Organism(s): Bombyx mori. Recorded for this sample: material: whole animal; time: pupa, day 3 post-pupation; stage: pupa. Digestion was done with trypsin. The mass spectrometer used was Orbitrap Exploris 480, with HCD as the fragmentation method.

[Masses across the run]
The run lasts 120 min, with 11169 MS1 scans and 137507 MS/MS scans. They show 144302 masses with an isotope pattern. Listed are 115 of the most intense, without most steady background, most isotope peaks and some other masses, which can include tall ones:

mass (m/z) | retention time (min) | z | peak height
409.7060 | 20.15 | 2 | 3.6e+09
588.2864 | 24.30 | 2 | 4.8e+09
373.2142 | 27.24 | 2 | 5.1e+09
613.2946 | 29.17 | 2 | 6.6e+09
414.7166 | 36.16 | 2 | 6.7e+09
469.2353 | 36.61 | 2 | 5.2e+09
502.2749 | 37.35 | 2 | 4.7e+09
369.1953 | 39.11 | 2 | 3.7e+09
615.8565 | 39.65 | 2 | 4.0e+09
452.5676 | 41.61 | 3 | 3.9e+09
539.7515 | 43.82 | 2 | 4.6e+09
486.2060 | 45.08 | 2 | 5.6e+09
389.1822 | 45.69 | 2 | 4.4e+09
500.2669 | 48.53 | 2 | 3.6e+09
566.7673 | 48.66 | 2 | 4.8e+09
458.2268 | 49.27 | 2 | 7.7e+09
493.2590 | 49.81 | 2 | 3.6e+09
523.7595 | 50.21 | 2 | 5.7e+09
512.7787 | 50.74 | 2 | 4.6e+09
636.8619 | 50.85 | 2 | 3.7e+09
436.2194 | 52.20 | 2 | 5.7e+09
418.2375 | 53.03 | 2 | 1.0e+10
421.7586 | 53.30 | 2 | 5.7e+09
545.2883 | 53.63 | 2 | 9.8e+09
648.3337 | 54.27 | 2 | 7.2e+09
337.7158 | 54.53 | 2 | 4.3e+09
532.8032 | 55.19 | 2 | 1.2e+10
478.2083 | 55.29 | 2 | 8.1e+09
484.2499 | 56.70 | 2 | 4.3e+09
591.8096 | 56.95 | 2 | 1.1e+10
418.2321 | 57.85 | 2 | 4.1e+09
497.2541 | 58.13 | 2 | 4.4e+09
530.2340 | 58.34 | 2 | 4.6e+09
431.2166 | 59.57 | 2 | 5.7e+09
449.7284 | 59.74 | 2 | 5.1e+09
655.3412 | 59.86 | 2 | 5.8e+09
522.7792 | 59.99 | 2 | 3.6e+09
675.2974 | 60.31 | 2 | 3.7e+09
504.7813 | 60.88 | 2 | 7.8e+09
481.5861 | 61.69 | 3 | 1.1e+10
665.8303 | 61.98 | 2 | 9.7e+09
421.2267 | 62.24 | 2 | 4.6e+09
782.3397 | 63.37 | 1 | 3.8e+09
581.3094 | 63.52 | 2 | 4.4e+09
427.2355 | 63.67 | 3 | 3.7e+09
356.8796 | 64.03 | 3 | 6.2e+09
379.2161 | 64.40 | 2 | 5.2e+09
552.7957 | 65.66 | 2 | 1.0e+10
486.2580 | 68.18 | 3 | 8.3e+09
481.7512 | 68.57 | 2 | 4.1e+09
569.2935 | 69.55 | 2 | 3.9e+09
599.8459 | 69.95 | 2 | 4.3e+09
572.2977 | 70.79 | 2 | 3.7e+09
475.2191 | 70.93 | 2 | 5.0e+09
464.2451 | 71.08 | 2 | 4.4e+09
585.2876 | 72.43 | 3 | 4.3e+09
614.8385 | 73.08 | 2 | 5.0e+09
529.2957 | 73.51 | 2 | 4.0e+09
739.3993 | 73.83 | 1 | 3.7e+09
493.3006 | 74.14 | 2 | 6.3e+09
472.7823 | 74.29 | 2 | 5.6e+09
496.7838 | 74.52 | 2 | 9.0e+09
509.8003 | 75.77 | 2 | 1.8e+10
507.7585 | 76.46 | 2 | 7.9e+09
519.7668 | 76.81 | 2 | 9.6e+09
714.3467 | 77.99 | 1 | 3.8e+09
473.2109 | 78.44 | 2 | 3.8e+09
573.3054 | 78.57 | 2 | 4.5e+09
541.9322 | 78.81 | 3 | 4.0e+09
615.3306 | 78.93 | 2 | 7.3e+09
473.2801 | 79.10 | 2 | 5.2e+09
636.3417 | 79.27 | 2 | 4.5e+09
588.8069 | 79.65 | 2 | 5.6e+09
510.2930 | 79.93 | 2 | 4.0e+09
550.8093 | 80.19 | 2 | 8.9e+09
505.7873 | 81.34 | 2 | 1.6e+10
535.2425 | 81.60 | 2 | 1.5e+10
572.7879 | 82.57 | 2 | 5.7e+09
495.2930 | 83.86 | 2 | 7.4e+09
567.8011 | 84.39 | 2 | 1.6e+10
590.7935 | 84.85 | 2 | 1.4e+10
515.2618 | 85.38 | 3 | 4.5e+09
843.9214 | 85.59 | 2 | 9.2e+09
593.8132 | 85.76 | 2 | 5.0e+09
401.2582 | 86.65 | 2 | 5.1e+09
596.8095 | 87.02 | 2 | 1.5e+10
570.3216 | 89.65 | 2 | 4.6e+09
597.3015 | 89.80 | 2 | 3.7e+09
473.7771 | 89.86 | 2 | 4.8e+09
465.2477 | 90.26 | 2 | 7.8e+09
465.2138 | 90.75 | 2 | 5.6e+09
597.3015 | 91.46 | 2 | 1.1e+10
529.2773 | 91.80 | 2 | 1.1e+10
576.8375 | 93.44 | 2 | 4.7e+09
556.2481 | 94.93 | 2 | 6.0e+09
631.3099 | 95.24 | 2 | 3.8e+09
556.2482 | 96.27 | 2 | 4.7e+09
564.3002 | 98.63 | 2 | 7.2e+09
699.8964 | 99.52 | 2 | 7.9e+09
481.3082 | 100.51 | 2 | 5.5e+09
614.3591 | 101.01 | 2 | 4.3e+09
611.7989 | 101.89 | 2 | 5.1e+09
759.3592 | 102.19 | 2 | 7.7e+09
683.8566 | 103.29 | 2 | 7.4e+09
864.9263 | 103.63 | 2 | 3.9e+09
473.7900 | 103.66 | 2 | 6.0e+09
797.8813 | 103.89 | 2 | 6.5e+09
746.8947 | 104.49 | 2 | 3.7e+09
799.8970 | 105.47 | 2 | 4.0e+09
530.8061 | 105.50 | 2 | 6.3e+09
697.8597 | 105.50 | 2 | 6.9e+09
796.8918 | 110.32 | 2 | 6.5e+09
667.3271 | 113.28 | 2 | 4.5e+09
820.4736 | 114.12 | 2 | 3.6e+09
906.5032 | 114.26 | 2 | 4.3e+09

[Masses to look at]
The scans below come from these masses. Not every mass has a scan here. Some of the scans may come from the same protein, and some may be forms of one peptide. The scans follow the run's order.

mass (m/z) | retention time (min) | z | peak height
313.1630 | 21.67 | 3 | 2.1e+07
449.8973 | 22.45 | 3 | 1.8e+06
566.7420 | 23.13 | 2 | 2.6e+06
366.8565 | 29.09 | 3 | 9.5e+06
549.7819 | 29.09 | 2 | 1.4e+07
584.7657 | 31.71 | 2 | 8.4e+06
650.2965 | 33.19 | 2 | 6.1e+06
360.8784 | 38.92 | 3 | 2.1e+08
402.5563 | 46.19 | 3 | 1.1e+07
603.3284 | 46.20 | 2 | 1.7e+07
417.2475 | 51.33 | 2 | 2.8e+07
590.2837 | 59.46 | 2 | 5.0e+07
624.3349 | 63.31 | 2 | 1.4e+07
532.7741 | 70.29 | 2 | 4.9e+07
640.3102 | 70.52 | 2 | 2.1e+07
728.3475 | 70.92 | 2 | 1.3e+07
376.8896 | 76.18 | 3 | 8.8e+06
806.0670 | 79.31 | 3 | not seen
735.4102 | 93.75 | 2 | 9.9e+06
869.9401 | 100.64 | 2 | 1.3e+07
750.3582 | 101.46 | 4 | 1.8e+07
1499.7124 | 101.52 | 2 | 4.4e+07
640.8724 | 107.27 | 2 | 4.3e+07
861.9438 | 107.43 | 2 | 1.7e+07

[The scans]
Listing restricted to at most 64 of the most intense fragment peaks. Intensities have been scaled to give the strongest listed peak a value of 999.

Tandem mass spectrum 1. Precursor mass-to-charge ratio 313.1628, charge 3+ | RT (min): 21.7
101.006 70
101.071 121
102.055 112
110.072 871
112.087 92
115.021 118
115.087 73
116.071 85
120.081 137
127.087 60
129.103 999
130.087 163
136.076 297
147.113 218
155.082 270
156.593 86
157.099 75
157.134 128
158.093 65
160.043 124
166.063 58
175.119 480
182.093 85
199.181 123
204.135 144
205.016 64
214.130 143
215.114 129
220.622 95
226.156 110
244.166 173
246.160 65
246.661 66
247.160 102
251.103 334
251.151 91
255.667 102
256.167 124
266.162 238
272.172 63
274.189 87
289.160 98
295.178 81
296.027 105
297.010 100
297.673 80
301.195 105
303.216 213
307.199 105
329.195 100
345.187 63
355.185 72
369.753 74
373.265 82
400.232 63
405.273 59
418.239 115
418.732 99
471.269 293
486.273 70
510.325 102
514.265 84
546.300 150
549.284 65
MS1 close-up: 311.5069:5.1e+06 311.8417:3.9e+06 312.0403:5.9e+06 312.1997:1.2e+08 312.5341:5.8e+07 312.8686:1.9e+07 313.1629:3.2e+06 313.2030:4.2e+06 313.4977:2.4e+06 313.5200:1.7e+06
Ranked matches: no peptide assigned

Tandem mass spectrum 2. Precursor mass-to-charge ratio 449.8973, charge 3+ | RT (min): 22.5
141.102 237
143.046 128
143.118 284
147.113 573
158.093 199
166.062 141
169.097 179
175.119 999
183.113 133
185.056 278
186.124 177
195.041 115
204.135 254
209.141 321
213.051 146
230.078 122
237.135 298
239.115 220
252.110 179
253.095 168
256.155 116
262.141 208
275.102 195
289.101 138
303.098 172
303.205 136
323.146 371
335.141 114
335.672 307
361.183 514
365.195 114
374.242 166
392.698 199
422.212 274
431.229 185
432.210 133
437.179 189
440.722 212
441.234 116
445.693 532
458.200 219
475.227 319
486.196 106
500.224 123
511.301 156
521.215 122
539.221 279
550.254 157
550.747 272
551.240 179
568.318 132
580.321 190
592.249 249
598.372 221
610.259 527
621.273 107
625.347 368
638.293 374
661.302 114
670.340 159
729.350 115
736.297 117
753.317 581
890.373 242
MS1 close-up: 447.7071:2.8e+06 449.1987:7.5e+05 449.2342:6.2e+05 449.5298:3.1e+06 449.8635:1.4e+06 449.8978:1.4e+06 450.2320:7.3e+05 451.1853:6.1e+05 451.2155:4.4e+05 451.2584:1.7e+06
Ranked matches: unidentified
Some peaks fit a peptide that may have been co-isolated: DNQVHDYNGER/3 at m/z 449.53, with y1 175.12, b2 230.08, y3 361.18, y4 475.23, y5 638.29, y6 753.32, y7 890.37

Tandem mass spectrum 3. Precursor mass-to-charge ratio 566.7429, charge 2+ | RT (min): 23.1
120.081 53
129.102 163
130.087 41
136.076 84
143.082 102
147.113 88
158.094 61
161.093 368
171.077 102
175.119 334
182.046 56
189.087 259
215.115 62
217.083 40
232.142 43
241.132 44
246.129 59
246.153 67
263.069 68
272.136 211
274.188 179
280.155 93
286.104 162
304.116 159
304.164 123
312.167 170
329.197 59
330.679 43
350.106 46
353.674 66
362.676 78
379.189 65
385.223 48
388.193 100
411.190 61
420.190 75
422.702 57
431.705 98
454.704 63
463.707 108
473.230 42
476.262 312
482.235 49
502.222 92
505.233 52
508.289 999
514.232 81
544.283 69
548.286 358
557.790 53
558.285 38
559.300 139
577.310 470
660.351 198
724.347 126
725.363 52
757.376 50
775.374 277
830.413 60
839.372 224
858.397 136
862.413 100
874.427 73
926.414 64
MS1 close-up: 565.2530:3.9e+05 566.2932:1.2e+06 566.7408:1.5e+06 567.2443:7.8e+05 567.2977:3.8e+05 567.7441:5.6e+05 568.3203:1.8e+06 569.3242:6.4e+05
Ranked matches: unidentified

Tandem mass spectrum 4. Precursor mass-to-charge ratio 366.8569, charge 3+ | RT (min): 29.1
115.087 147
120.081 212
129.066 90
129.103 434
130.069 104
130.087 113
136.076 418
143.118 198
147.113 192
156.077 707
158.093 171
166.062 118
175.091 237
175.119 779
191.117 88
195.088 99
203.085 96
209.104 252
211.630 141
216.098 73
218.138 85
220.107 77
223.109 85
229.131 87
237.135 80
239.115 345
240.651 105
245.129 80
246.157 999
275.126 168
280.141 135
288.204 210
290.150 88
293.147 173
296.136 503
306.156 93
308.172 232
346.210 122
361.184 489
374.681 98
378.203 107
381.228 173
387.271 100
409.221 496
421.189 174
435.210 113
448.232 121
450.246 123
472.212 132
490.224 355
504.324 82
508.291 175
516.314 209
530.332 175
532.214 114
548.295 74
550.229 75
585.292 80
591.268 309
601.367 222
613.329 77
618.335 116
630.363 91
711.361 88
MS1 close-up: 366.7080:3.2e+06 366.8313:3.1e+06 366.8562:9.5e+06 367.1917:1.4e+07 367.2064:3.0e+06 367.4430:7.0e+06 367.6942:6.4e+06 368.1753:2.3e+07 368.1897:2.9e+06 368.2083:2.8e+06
Ranked matches:
1) THGLVTEDAR (near certain, 99%)
Source protein: Arf-GAP domain-containing protein (101746692, A0A8R1WJT7)
Fragment ions:
| m/z | ion |
|---|---|
| 158.09 | y1-NH3 |
| 175.12 | y1 |
| 229.13 | y2-NH3 |
| 239.12 | b2 |
| 246.16 | y2 |
| 296.14 | b3 |
| 308.17 | int. HGL |
| 361.18 | y3 |
| 381.23 | a4 |
| 409.22 | b4 |
| 472.21 | y4-H2O |
| 490.22 | y4 |
| 508.29 | b5 |
| 591.27 | y5 |

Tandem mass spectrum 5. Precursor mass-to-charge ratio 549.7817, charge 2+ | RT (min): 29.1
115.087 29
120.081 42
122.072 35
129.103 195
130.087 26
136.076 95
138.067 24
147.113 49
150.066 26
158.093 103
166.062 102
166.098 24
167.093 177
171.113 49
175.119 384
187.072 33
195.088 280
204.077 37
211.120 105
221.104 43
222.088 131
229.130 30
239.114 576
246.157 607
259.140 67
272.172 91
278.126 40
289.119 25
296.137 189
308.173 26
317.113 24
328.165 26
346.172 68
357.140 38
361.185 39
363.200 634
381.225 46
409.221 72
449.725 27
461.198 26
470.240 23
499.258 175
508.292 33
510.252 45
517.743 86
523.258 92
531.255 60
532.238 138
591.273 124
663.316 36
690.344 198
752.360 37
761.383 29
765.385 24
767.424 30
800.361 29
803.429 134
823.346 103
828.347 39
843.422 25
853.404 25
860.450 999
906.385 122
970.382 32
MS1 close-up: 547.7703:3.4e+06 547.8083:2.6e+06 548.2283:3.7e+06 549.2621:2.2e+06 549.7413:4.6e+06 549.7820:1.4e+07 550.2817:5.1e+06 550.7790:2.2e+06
The same neutral mass as scan 4, at another charge and at about the same time. The peaks in common include scan 4's b2, b3, b4, b5, y1, y2, y3 and y5.
Ranked matches:
1) THGLVTEDAR (near certain, 99%)
Source protein: Arf-GAP domain-containing protein (101746692, A0A8R1WJT7)
Fragment ions:
| m/z | ion |
|---|---|
| 158.09 | y1-NH3 |
| 167.09 | int. HG-CO |
| 171.11 | int. GL |
| 175.12 | y1 |
| 187.07 | int. DA |
| 195.09 | int. HG |
| 211.12 | a2 |
| 221.10 | b2-H2O |
| 229.13 | y2-NH3 |
| 239.11 | b2 |
| 246.16 | y2 |
| 278.13 | b3-H2O |
| 296.14 | b3 |
| 308.17 | int. HGL |
| 361.19 | y3 |
| 381.23 | a4 |
| 409.22 | b4 |
| 499.26 | y9²⁺ |
| 508.29 | b5 |
| 591.27 | y5 |
| 690.34 | y6 |
| 803.43 | y7 |
| 843.42 | y8-NH3 |
| 853.40 | b8 |
| 860.45 | y8 |

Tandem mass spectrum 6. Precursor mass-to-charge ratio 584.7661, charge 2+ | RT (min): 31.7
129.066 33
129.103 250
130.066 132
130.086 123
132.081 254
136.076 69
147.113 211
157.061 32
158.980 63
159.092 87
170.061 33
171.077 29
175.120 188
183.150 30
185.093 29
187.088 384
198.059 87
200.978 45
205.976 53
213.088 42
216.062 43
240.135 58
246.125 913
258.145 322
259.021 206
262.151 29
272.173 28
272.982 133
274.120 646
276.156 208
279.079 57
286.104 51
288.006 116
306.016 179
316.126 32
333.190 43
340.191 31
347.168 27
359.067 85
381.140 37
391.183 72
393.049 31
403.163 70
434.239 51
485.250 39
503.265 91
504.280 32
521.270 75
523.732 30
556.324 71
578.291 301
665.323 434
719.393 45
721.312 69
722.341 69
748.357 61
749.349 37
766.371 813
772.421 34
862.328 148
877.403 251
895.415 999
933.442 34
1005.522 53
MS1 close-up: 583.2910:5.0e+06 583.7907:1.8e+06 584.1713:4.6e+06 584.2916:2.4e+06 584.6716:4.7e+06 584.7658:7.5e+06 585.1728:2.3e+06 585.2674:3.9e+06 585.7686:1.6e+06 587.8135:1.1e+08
Ranked matches:
1) SWETSGSTASR (near certain, 99%)
Source protein: Arf-GAP domain-containing protein (101746692, A0A8R1WJT7)
Fragment ions:
| m/z | ion |
|---|---|
| 159.09 | immonium W |
| 175.12 | y1 |
| 246.13 | a2 |
| 262.15 | y2 |
| 274.12 | b2 |
| 333.19 | y3 |
| 403.16 | b3 |
| 434.24 | y4 |
| 521.27 | y5 |
| 578.29 | y6 |
| 665.32 | y7 |
| 748.36 | y8-H2O |
| 749.35 | y8-NH3 |
| 766.37 | y8 |
| 877.40 | y9-H2O |
| 895.42 | y9 |

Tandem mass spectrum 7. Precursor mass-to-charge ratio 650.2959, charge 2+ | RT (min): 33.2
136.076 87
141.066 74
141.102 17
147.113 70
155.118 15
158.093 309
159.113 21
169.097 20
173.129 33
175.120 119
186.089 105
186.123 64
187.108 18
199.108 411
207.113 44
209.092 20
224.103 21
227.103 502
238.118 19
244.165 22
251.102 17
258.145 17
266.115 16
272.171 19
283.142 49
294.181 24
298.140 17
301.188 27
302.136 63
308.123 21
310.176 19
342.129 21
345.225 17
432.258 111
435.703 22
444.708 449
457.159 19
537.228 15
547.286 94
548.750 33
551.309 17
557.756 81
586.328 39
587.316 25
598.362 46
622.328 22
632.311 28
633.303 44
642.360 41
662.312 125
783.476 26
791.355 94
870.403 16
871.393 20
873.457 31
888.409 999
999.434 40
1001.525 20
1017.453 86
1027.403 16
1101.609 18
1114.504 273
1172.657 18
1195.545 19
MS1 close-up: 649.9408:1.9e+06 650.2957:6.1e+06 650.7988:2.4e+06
Ranked matches:
1) NAPEPEDDSAVR (near certain, 99%)
Source protein: Arf-GAP domain-containing protein (101746692, A0A8R1WJT7)
Fragment ions:
| m/z | ion |
|---|---|
| 141.10 | int. AP-CO |
| 158.09 | a2 |
| 169.10 | int. AP |
| 175.12 | y1 |
| 186.09 | b2 |
| 199.11 | int. PE-CO |
| 209.09 | int. PE-H2O |
| 227.10 | int. PE |
| 258.15 | int. SAV |
| 266.12 | b3-NH3 |
| 283.14 | b3 |
| 298.14 | int. APE |
| 342.13 | int. PED |
| 345.23 | y3 |
| 432.26 | y4 |
| 435.70 | y8-H2O²⁺ |
| 444.71 | y8²⁺ |
| 457.16 | int. PEDD |
| 547.29 | y5 |
| 548.75 | y10-H2O²⁺ |
| 557.76 | y10²⁺ |
| 662.31 | y6 |
| 791.36 | y7 |
| 870.40 | y8-H2O |
| 888.41 | y8 |
| 999.43 | y9-H2O |
| 1017.45 | y9 |
| 1114.50 | y10 |

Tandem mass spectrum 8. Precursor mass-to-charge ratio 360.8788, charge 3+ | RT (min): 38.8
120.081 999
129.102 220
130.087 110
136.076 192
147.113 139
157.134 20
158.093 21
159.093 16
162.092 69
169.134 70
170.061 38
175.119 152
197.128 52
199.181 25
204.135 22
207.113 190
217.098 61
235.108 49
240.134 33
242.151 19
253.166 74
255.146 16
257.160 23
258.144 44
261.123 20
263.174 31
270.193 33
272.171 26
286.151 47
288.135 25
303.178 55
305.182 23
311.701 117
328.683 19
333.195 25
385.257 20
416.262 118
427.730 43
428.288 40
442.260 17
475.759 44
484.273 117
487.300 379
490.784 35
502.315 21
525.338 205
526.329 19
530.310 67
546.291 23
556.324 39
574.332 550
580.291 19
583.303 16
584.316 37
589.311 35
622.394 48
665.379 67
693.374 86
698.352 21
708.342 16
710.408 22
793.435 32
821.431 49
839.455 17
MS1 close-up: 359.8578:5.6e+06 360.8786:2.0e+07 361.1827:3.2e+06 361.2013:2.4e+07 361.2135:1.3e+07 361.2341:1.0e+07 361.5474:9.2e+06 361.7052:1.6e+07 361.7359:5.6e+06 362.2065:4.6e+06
Ranked matches: no reliable match

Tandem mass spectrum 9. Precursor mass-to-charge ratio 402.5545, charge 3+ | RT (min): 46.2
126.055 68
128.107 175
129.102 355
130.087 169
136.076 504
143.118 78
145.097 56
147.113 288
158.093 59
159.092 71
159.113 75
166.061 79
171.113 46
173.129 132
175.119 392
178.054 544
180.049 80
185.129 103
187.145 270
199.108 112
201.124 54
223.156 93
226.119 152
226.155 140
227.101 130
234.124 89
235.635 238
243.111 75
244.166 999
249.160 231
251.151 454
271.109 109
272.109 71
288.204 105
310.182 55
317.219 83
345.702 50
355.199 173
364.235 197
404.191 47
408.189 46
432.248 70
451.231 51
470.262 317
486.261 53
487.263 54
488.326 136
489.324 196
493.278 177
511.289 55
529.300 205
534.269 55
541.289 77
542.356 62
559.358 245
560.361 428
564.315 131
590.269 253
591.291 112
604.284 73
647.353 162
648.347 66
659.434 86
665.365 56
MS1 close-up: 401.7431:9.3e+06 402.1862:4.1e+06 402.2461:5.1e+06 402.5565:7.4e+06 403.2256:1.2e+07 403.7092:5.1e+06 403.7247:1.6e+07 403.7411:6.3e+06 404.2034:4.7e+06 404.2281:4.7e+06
Ranked matches:
1) LHIEATAPEPK (near certain, 99%)
Source protein: Arf-GAP domain-containing protein (101746692, A0A8R1WJT7)
Fragment ions:
| m/z | ion |
|---|---|
| 129.10 | y1-H2O |
| 130.09 | y1-NH3 |
| 147.11 | y1 |
| 223.16 | a2 |
| 226.16 | y2-H2O |
| 235.64 | y4²⁺ |
| 244.17 | y2 |
| 251.15 | b2 |
| 355.20 | y3-H2O |
| 364.24 | b3 |
| 451.23 | int. HIEA |
| 470.26 | y4 |
| 493.28 | b4 |
| 564.32 | b5 |
| 647.35 | b6-H2O |
| 665.37 | b6 |

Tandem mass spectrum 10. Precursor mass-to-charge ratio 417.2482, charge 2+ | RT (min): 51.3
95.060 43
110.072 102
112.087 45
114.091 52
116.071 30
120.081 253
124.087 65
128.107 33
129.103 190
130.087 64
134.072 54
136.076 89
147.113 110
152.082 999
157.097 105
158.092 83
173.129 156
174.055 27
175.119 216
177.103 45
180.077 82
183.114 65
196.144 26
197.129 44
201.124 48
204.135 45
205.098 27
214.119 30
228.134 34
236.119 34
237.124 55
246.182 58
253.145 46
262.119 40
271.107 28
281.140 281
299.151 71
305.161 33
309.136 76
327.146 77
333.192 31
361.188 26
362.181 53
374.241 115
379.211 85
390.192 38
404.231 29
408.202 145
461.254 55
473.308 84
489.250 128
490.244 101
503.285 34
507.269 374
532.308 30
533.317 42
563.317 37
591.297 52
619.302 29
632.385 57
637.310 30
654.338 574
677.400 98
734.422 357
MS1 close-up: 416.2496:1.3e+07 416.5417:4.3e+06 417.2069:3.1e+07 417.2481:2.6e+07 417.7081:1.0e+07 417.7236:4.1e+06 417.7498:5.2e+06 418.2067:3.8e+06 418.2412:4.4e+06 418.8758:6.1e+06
Ranked matches:
1) VGGFVGAVK (near certain, 99%)
Source protein: Major facilitator superfamily (MFS) profile domain-containing protein (A0A8R1WIT3)
Fragment ions:
| m/z | ion |
|---|---|
| 120.08 | immonium F |
| 129.10 | a2 |
| 130.09 | y1-NH3 |
| 147.11 | y1 |
| 157.10 | b2 |
| 214.12 | b3 |
| 228.13 | int. VGA |
| 246.18 | y2 |
| 262.12 | int. GGF |
| 333.19 | a4 |
| 361.19 | b4 |
| 374.24 | y4 |
| 473.31 | y5 |
| 677.40 | y7 |
| 734.42 | y8 |

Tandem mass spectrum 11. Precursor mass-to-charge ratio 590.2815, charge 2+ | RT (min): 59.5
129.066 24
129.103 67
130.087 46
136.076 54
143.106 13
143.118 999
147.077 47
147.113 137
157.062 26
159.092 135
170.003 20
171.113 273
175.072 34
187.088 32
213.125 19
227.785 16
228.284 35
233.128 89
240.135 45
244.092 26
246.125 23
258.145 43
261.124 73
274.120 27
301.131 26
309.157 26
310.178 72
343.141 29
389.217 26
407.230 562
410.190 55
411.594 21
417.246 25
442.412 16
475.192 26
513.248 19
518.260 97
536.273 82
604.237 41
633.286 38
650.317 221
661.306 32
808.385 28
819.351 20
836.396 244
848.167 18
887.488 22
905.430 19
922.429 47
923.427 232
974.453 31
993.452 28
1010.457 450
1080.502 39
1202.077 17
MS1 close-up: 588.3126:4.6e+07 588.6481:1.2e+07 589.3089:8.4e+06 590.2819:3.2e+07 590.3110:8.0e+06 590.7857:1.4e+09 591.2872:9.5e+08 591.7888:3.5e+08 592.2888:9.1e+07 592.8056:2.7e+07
Ranked matches:
1) VSANFEDIER (likely, 80%)
Source protein: Arf-GAP domain-containing protein (101746692, A0A8R1WJT7), if the peptide is right
Fragment ions:
| m/z | ion |
|---|---|
| 240.14 | b3-H2O |
| 258.15 | b3 |
| 417.25 | y3 |
| 808.39 | y6 |
| 922.43 | y7 |
| 1080.50 | y9 |
Further peaks fit a co-eluting peptide: GLSSWNEPYK/2 at m/z 590.79, with y1 147.11, b2 171.11, y2 310.18, y3 407.23, y4 536.27, y5 650.32, y6 836.40, y7 923.43, y8 1010.46

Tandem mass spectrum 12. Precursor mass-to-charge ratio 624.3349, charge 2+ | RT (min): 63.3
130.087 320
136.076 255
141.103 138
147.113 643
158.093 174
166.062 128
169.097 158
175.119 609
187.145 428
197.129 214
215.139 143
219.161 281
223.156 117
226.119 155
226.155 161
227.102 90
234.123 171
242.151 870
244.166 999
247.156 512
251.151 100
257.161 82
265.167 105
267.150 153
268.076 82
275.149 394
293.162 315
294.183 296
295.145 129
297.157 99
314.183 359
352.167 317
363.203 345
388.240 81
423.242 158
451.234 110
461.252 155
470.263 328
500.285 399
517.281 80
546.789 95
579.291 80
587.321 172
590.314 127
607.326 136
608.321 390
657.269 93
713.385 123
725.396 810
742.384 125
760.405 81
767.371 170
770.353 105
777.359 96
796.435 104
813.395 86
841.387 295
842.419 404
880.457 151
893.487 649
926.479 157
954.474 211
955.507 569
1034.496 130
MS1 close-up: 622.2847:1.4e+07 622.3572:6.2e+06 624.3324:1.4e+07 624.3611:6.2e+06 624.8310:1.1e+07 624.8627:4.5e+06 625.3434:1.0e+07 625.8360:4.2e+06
Relative to scan 9, the neutral mass is about 42.01 Da heavier. Recurring here: that scan's y1, y2 and y4. Shifted by that mass: that scan's b2 to 293.16.
Ranked matches:
1) (+42.01)-LHIEATAPEPK (very likely, 85%)
Source protein: Arf-GAP domain-containing protein (101746692, A0A8R1WJT7)
Fragment ions:
| m/z | ion |
|---|---|
| 130.09 | y1-NH3 |
| 147.11 | y1 |
| 226.16 | y2-H2O |
| 244.17 | y2 |
| 265.17 | a2 |
| 275.15 | b2-H2O |
| 293.16 | b2 |
| 388.24 | b3-H2O |
| 451.23 | int. HIEA |
| 470.26 | y4 |
| 517.28 | b4-H2O |
| 546.79 | y10²⁺ |
| 713.39 | y7 |
| 760.41 | b7-H2O |
| 955.51 | y9 |

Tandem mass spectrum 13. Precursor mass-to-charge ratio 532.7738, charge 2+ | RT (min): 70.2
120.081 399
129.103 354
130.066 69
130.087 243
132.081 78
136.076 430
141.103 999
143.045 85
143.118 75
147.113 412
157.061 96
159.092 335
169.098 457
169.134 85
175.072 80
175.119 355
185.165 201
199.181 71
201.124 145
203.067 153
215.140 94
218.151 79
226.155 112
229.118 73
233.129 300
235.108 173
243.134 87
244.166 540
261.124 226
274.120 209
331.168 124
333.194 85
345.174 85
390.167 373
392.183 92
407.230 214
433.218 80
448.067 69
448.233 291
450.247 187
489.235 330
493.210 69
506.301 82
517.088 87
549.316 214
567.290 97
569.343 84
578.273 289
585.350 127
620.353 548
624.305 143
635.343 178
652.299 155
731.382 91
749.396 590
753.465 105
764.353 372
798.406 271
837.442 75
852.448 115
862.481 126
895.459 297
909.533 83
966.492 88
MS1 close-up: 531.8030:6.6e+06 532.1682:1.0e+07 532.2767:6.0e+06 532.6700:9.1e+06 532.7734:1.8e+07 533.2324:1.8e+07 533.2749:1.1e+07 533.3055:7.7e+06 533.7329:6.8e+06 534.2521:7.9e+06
Ranked matches:
1) SDIEAVFQR (near certain, 99%)
Source protein: Arf-GAP domain-containing protein (101746692, A0A8R1WJT7)
Fragment ions:
| m/z | ion |
|---|---|
| 120.08 | immonium F |
| 175.07 | a2 |
| 175.12 | y1 |
| 203.07 | b2 |
| 433.22 | y3-NH3 |
| 450.25 | y3 |
| 549.32 | y4 |
| 620.35 | y5 |
| 731.38 | y6-H2O |
| 749.40 | y6 |
| 862.48 | y7 |

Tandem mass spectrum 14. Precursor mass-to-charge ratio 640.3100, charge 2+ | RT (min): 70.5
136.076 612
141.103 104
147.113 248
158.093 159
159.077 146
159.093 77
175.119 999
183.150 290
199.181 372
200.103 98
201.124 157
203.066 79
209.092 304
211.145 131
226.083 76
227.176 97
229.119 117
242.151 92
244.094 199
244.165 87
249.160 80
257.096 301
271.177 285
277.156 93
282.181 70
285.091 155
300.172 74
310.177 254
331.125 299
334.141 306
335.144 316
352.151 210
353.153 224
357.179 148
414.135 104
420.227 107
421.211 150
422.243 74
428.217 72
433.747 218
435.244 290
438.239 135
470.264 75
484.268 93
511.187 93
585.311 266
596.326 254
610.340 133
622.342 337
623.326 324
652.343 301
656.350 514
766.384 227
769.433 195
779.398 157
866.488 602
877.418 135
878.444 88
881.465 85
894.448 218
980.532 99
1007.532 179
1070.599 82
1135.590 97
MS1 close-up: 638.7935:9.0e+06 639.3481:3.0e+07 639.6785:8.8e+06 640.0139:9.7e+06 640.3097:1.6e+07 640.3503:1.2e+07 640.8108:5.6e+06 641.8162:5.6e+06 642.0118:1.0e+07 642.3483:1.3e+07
Ranked matches:
1) TGENVDELFQK (very likely, 90%)
Source protein: Ras-related protein Rab-24 (A0A8R2AIG3)
Fragment ions:
| m/z | ion |
|---|---|
| 147.11 | y1 |
| 159.08 | b2 |
| 422.24 | y3 |
| 779.40 | y6 |

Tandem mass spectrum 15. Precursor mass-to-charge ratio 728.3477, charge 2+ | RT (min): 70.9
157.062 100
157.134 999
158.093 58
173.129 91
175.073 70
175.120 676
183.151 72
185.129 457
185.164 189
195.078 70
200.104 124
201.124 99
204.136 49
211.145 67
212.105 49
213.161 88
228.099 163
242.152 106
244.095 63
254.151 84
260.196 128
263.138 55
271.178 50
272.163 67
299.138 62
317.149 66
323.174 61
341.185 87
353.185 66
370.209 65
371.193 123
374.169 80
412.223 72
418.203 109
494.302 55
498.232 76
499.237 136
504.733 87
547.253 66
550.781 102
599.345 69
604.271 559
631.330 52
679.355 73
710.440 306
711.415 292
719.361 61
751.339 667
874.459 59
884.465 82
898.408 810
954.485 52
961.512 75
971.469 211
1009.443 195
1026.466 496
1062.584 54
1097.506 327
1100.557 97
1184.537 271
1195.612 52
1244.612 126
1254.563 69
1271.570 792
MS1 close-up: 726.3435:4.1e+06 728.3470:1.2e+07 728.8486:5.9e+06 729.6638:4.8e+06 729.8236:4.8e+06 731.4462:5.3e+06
Ranked matches:
1) AISSAQFFGEQDR (near certain, 99%)
Source protein: Arf-GAP domain-containing protein (101746692, A0A8R1WJT7)
Fragment ions:
| m/z | ion |
|---|---|
| 157.06 | int. SS-H2O |
| 157.13 | a2 |
| 158.09 | y1-NH3 |
| 173.13 | int. IS-CO |
| 175.07 | int. SS |
| 175.12 | y1 |
| 185.13 | b2 |
| 200.10 | int. AQ |
| 201.12 | int. IS |
| 244.10 | int. QD |
| 254.15 | b3-H2O |
| 272.16 | b3 |
| 341.19 | b4-H2O |
| 374.17 | int. SSAQ |
| 412.22 | b5-H2O |
| 418.20 | y3 |
| 504.73 | y8-H2O²⁺ |
| 547.25 | y4 |
| 604.27 | y5 |
| 751.34 | y6 |
| 898.41 | y7 |
| 1009.44 | y8-NH3 |
| 1026.47 | y8 |
| 1097.51 | y9 |
| 1184.54 | y10 |
| 1271.57 | y11 |

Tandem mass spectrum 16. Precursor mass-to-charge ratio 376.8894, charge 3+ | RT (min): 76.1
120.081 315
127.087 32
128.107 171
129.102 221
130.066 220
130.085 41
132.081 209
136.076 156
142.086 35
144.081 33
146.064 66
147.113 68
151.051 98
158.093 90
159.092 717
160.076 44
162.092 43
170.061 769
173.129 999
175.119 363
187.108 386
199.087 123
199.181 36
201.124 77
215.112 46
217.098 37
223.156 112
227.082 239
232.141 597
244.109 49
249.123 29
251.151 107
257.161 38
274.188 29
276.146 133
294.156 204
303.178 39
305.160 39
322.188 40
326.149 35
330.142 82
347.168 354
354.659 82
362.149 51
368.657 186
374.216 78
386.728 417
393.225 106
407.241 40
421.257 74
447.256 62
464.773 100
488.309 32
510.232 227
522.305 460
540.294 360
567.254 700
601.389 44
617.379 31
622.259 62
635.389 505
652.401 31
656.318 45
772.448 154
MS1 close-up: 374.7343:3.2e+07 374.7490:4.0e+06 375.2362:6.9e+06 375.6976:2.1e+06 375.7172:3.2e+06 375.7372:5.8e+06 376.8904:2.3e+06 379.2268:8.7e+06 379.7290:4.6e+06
Ranked matches:
1) SLGVHLTFVR (near certain, 99%)
Source protein: Arf-GAP domain-containing protein (101746692, A0A8R1WJT7)
Fragment ions:
| m/z | ion |
|---|---|
| 120.08 | immonium F |
| 158.09 | y1-NH3 |
| 173.13 | a2 |
| 175.12 | y1 |
| 201.12 | b2 |
| 257.16 | y2-NH3 |
| 274.19 | y2 |
| 294.16 | int. GVH |
| 386.73 | y6²⁺ |
| 407.24 | int. LGVH |
| 421.26 | y3 |
| 464.77 | y8²⁺ |
| 522.31 | y4 |
| 617.38 | y5-H2O |
| 635.39 | y5 |
| 772.45 | y6 |

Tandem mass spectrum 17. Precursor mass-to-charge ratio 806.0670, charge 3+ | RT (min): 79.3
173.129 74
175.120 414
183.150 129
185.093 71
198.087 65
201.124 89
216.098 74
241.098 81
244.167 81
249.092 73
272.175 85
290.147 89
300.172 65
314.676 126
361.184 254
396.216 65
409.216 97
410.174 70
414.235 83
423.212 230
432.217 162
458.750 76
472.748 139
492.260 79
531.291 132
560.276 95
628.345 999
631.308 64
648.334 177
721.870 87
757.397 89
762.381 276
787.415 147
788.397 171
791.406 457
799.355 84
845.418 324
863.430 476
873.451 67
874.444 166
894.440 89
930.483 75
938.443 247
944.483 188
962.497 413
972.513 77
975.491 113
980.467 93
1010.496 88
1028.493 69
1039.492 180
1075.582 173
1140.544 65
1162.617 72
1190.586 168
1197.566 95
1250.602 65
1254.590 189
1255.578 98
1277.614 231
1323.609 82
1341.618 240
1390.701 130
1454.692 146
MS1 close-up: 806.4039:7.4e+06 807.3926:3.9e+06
Ranked matches: not identified

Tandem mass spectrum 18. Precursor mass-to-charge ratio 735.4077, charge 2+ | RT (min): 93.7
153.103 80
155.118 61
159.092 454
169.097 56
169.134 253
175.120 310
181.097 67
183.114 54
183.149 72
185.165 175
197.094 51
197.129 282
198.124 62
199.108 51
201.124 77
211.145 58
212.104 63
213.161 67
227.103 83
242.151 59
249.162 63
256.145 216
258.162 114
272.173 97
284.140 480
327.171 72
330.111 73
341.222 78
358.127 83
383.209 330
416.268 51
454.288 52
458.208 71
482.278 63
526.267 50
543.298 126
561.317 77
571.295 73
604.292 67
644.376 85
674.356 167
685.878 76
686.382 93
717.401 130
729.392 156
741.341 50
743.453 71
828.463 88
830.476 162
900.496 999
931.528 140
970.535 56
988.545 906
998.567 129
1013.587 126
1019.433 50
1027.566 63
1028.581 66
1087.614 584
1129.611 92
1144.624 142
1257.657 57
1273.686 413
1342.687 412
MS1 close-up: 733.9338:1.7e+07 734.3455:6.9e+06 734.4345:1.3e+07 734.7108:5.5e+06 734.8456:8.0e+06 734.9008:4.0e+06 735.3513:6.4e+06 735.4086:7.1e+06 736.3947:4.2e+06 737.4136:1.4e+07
Ranked matches:
1) VPWVGTSVVELQR (near certain, 99%)
Source protein: calcium/calmodulin-dependent protein kinase (A0A8R2R5I8)
Fragment ions:
| m/z | ion |
|---|---|
| 159.09 | immonium W |
| 169.13 | a2 |
| 175.12 | y1 |
| 197.13 | b2 |
| 242.15 | int. LQ |
| 256.15 | int. PW-CO |
| 284.14 | int. PW |
| 383.21 | b3 |
| 482.28 | b4 |
| 644.38 | y5 |
| 685.88 | y12²⁺ |
| 686.38 | y12²⁺ iso1 |
| 830.48 | y7 |
| 931.53 | y8 |
| 970.54 | y9-H2O |
| 988.55 | y9 |
| 1087.61 | y10 |
| 1273.69 | y11 |

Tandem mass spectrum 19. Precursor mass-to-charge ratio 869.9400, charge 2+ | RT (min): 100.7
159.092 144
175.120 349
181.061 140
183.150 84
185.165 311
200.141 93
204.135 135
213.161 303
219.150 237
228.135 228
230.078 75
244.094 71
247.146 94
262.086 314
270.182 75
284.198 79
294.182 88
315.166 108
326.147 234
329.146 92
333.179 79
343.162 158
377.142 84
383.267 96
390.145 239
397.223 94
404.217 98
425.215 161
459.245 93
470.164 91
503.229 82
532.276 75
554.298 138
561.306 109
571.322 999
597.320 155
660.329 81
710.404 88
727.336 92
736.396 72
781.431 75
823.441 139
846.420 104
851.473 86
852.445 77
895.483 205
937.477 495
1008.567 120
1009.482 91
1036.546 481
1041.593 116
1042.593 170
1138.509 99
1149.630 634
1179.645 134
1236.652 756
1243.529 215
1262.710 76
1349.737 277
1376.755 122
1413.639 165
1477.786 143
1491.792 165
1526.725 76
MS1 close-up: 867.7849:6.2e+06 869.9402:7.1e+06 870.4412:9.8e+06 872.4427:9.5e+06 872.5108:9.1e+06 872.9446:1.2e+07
Ranked matches:
1) NM(+15.99)QLGGNINAIQFFR (near certain, 99%)
Source protein: Arf-GAP domain-containing protein (101746692, A0A8R1WJT7)
Fragment ions:
| m/z | ion |
|---|---|
| 175.12 | y1 |
| 228.14 | int. LGG |
| 262.09 | b2 |
| 326.15 | b3-CH4SO |
| 390.15 | b3 |
| 503.23 | b4 |
| 597.32 | y4 |
| 710.40 | y5 |
| 781.43 | y6 |
| 895.48 | y7 |
| 1008.57 | y8 |
| 1179.65 | y10 |
| 1236.65 | y11 |
| 1349.74 | y12 |
| 1477.79 | y13 |

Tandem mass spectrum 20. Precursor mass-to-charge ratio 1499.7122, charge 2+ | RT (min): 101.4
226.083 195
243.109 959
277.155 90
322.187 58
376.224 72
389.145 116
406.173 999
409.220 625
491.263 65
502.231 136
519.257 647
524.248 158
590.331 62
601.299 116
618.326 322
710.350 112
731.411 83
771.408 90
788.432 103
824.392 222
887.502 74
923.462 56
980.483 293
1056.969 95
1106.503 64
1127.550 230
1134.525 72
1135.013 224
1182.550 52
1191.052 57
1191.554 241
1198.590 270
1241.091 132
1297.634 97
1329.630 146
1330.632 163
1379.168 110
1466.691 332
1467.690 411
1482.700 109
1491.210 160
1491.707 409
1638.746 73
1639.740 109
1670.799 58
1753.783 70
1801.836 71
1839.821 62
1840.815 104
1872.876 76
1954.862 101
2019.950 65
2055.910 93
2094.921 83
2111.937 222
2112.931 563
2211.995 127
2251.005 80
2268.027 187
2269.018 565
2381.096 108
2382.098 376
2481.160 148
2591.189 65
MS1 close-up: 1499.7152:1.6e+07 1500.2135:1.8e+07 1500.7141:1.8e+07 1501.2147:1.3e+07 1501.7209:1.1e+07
Ranked matches:
1) NQYLVLGVGTNSNGDHMAFGVNSVDSFR (likely, 75%)
Fragment ions:
| m/z | ion |
|---|---|
| 226.08 | b2-NH3 |
| 243.11 | b2 |
| 277.16 | int. YL |
| 322.19 | y2 |
| 376.22 | int. YLV |
| 389.15 | b3-NH3 |
| 406.17 | b3 |
| 409.22 | y3 |
| 491.26 | a4 |
| 502.23 | b4-NH3 |
| 519.26 | b4 |
| 524.25 | y4 |
| 590.33 | a5 |
| 601.30 | b5-NH3 |
| 618.33 | b5 |
| 710.35 | y6 |
| 731.41 | b6 |
| 771.41 | b7-NH3 |
| 788.43 | b7 |
| 824.39 | y7 |
| 887.50 | b8 |
| 923.46 | y8 |
| 980.48 | y9 |
| 1127.55 | y10 |
| 1182.55 | y23-NH3²⁺ |
| 1191.05 | y23²⁺ |
| 1198.59 | y11 |
| 1329.63 | y12 |
| 1330.63 | y12 iso1 |
| 1466.69 | y13 |
| 1467.69 | y13 iso1 |
| 1491.21 | precursor-NH3²⁺ |
| 1491.71 | precursor-NH3²⁺ iso1 |
| 1638.75 | y15 |
| 1639.74 | y15 iso1 |
| 1839.82 | y17 |
| 1840.82 | y17 iso1 |
| 2111.94 | y20 |
| 2251.01 | y22-NH3 |
| 2268.03 | y22 |
| 2381.10 | y23 |

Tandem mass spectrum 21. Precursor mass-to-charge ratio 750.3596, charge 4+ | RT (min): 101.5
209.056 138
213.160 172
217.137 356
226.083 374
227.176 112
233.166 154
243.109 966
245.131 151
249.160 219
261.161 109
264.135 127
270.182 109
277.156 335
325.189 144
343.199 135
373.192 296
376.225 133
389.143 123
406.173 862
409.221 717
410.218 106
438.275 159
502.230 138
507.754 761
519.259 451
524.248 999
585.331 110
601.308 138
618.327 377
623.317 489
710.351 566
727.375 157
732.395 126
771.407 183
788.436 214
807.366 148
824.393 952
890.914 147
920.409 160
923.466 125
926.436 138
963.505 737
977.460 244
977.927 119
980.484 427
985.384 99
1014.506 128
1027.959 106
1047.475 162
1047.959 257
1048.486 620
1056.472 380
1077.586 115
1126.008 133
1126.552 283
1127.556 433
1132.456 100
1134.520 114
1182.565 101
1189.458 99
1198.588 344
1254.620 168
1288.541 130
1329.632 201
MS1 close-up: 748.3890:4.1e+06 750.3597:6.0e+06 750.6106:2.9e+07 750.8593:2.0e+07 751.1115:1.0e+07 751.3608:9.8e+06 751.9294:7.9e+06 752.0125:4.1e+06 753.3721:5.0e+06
Ranked matches:
1) NQYLVLGVGTNSNGDHMAFGVNSVDSFR (likely, 75%)
Fragment ions:
| m/z | ion |
|---|---|
| 213.16 | int. LV |
| 226.08 | b2-NH3 |
| 243.11 | b2 |
| 249.16 | int. YL-CO |
| 270.18 | int. VLG |
| 277.16 | int. YL |
| 376.23 | int. YLV |
| 389.14 | b3-NH3 |
| 406.17 | b3 |
| 409.22 | y3 |
| 502.23 | b4-NH3 |
| 519.26 | b4 |
| 524.25 | y4 |
| 601.31 | b5-NH3 |
| 618.33 | b5 |
| 623.32 | y5 |
| 710.35 | y6 |
| 771.41 | b7-NH3 |
| 788.44 | b7 |
| 807.37 | y7-NH3 |
| 824.39 | y7 |
| 920.41 | y17²⁺ |
| 923.47 | y8 |
| 980.48 | y9 |
| 1027.96 | y19²⁺ |
| 1047.48 | y20-H2O²⁺ |
| 1047.96 | y20-NH3²⁺ |
| 1056.47 | y20²⁺ |
| 1126.01 | y22-NH3²⁺ |
| 1127.56 | y10 |
| 1134.52 | y22²⁺ |
| 1198.59 | y11 |
| 1329.63 | y12 |

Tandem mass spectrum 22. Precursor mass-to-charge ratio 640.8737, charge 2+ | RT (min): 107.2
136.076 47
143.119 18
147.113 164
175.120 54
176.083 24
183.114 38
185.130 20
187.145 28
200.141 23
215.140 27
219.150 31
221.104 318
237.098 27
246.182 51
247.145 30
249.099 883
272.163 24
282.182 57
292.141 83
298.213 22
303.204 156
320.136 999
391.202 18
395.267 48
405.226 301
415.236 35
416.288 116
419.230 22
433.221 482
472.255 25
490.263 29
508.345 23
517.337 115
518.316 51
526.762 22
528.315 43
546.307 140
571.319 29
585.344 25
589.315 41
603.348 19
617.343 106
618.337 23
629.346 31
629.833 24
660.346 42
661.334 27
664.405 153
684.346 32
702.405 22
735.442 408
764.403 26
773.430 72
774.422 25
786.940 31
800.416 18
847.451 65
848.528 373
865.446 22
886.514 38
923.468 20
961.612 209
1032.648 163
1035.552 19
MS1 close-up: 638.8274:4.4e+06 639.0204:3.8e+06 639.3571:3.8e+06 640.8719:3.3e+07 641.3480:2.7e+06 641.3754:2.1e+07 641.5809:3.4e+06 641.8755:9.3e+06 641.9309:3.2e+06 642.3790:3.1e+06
Ranked matches: unknown

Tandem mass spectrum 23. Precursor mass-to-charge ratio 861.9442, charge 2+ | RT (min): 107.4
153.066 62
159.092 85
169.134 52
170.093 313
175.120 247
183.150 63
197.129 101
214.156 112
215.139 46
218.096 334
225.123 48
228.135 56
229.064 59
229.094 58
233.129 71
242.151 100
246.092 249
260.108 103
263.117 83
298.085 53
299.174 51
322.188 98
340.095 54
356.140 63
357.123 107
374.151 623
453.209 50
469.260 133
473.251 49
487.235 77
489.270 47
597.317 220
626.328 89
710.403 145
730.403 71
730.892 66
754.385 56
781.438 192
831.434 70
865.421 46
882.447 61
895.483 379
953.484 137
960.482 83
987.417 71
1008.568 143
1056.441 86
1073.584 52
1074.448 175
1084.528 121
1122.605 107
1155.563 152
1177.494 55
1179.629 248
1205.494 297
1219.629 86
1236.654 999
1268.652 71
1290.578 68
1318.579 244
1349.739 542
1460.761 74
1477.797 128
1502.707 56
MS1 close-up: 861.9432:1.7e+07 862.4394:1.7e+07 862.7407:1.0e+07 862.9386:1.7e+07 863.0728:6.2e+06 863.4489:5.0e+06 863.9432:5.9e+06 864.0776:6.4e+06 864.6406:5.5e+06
Compared with scan 19, the neutral mass is about 15.99 Da lighter. Shared peaks include scan 19's y5, y6, y7, y8, y10, y11, y12 and y13. Moved by the same mass: that scan's b2 to 246.09, b3 to 374.15, b4 to 487.24.
Ranked matches:
1) NMQLGGNINAIQFFR (near certain, 99%)
Source protein: Arf-GAP domain-containing protein (101746692, A0A8R1WJT7)
Fragment ions:
| m/z | ion |
|---|---|
| 175.12 | y1 |
| 214.16 | int. QL-CO |
| 218.10 | a2 |
| 228.14 | int. NI |
| 229.06 | b2-NH3 |
| 229.09 | int. GGN |
| 242.15 | int. QL |
| 246.09 | b2 |
| 260.11 | int. MQ |
| 299.17 | int. QLG |
| 322.19 | y2 |
| 356.14 | b3-H2O |
| 357.12 | b3-NH3 |
| 374.15 | b3 |
| 469.26 | y3 |
| 487.24 | b4 |
| 597.32 | y4 |
| 710.40 | y5 |
| 730.89 | y13-NH3²⁺ |
| 781.44 | y6 |
| 895.48 | y7 |
| 1008.57 | y8 |
| 1122.61 | y9 |
| 1179.63 | y10 |
| 1219.63 | y11-NH3 |
| 1236.65 | y11 |
| 1349.74 | y12 |
| 1460.76 | y13-NH3 |
| 1477.80 | y13 |

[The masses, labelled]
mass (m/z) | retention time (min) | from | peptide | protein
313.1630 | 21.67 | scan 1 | not assigned | -
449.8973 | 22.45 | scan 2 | not assigned | -
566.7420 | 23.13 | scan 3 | not assigned | -
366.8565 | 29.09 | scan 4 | THGLVTEDAR | Arf-GAP domain-containing protein (A0A8R1WJT7)
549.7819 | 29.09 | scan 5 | THGLVTEDAR | Arf-GAP domain-containing protein (A0A8R1WJT7)
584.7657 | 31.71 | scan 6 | SWETSGSTASR | Arf-GAP domain-containing protein (A0A8R1WJT7)
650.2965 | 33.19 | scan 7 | NAPEPEDDSAVR | Arf-GAP domain-containing protein (A0A8R1WJT7)
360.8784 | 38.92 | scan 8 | not assigned | -
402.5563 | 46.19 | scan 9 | LHIEATAPEPK | Arf-GAP domain-containing protein (A0A8R1WJT7)
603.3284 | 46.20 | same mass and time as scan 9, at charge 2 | LHIEATAPEPK | Arf-GAP domain-containing protein (A0A8R1WJT7)
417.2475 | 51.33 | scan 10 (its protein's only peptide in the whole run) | VGGFVGAVK | Major facilitator superfamily (MFS) profile domain-containing protein (A0A8R1WIT3) (rests on one peptide)
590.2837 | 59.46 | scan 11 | VSANFEDIER (uncertain) | Arf-GAP domain-containing protein (A0A8R1WJT7), if the peptide is right
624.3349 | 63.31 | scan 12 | (+42.01)-LHIEATAPEPK | Arf-GAP domain-containing protein (A0A8R1WJT7)
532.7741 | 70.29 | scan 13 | SDIEAVFQR | Arf-GAP domain-containing protein (A0A8R1WJT7)
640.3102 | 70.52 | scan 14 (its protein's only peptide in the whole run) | TGENVDELFQK | Ras-related protein Rab-24 (A0A8R2AIG3) (rests on one peptide)
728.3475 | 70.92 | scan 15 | AISSAQFFGEQDR | Arf-GAP domain-containing protein (A0A8R1WJT7)
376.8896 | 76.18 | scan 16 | SLGVHLTFVR | Arf-GAP domain-containing protein (A0A8R1WJT7)
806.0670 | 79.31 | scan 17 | not assigned | -
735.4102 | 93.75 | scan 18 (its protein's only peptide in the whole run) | VPWVGTSVVELQR | calcium/calmodulin-dependent protein kinase (A0A8R2R5I8) (rests on one peptide)
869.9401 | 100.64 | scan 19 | NM(+15.99)QLGGNINAIQFFR | Arf-GAP domain-containing protein (A0A8R1WJT7)
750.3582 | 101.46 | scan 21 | NQYLVLGVGTNSNGDHMAFGVNSVDSFR (uncertain) | -
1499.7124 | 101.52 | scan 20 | NQYLVLGVGTNSNGDHMAFGVNSVDSFR (uncertain) | -
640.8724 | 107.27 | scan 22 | not assigned | -
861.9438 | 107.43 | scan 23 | NMQLGGNINAIQFFR | Arf-GAP domain-containing protein (A0A8R1WJT7)

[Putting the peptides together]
- Scans 4, 5, 6, 7, 9, 12, 13, 15, 16, 19 and 23: 8 peptides of Arf-GAP domain-containing protein (101746692, A0A8R1WJT7). These scans cover residues 9-17, 56-65, 80-104, 134-144, 396-407 and 414-437 of its 503 residues. Scan 11 may belong here too.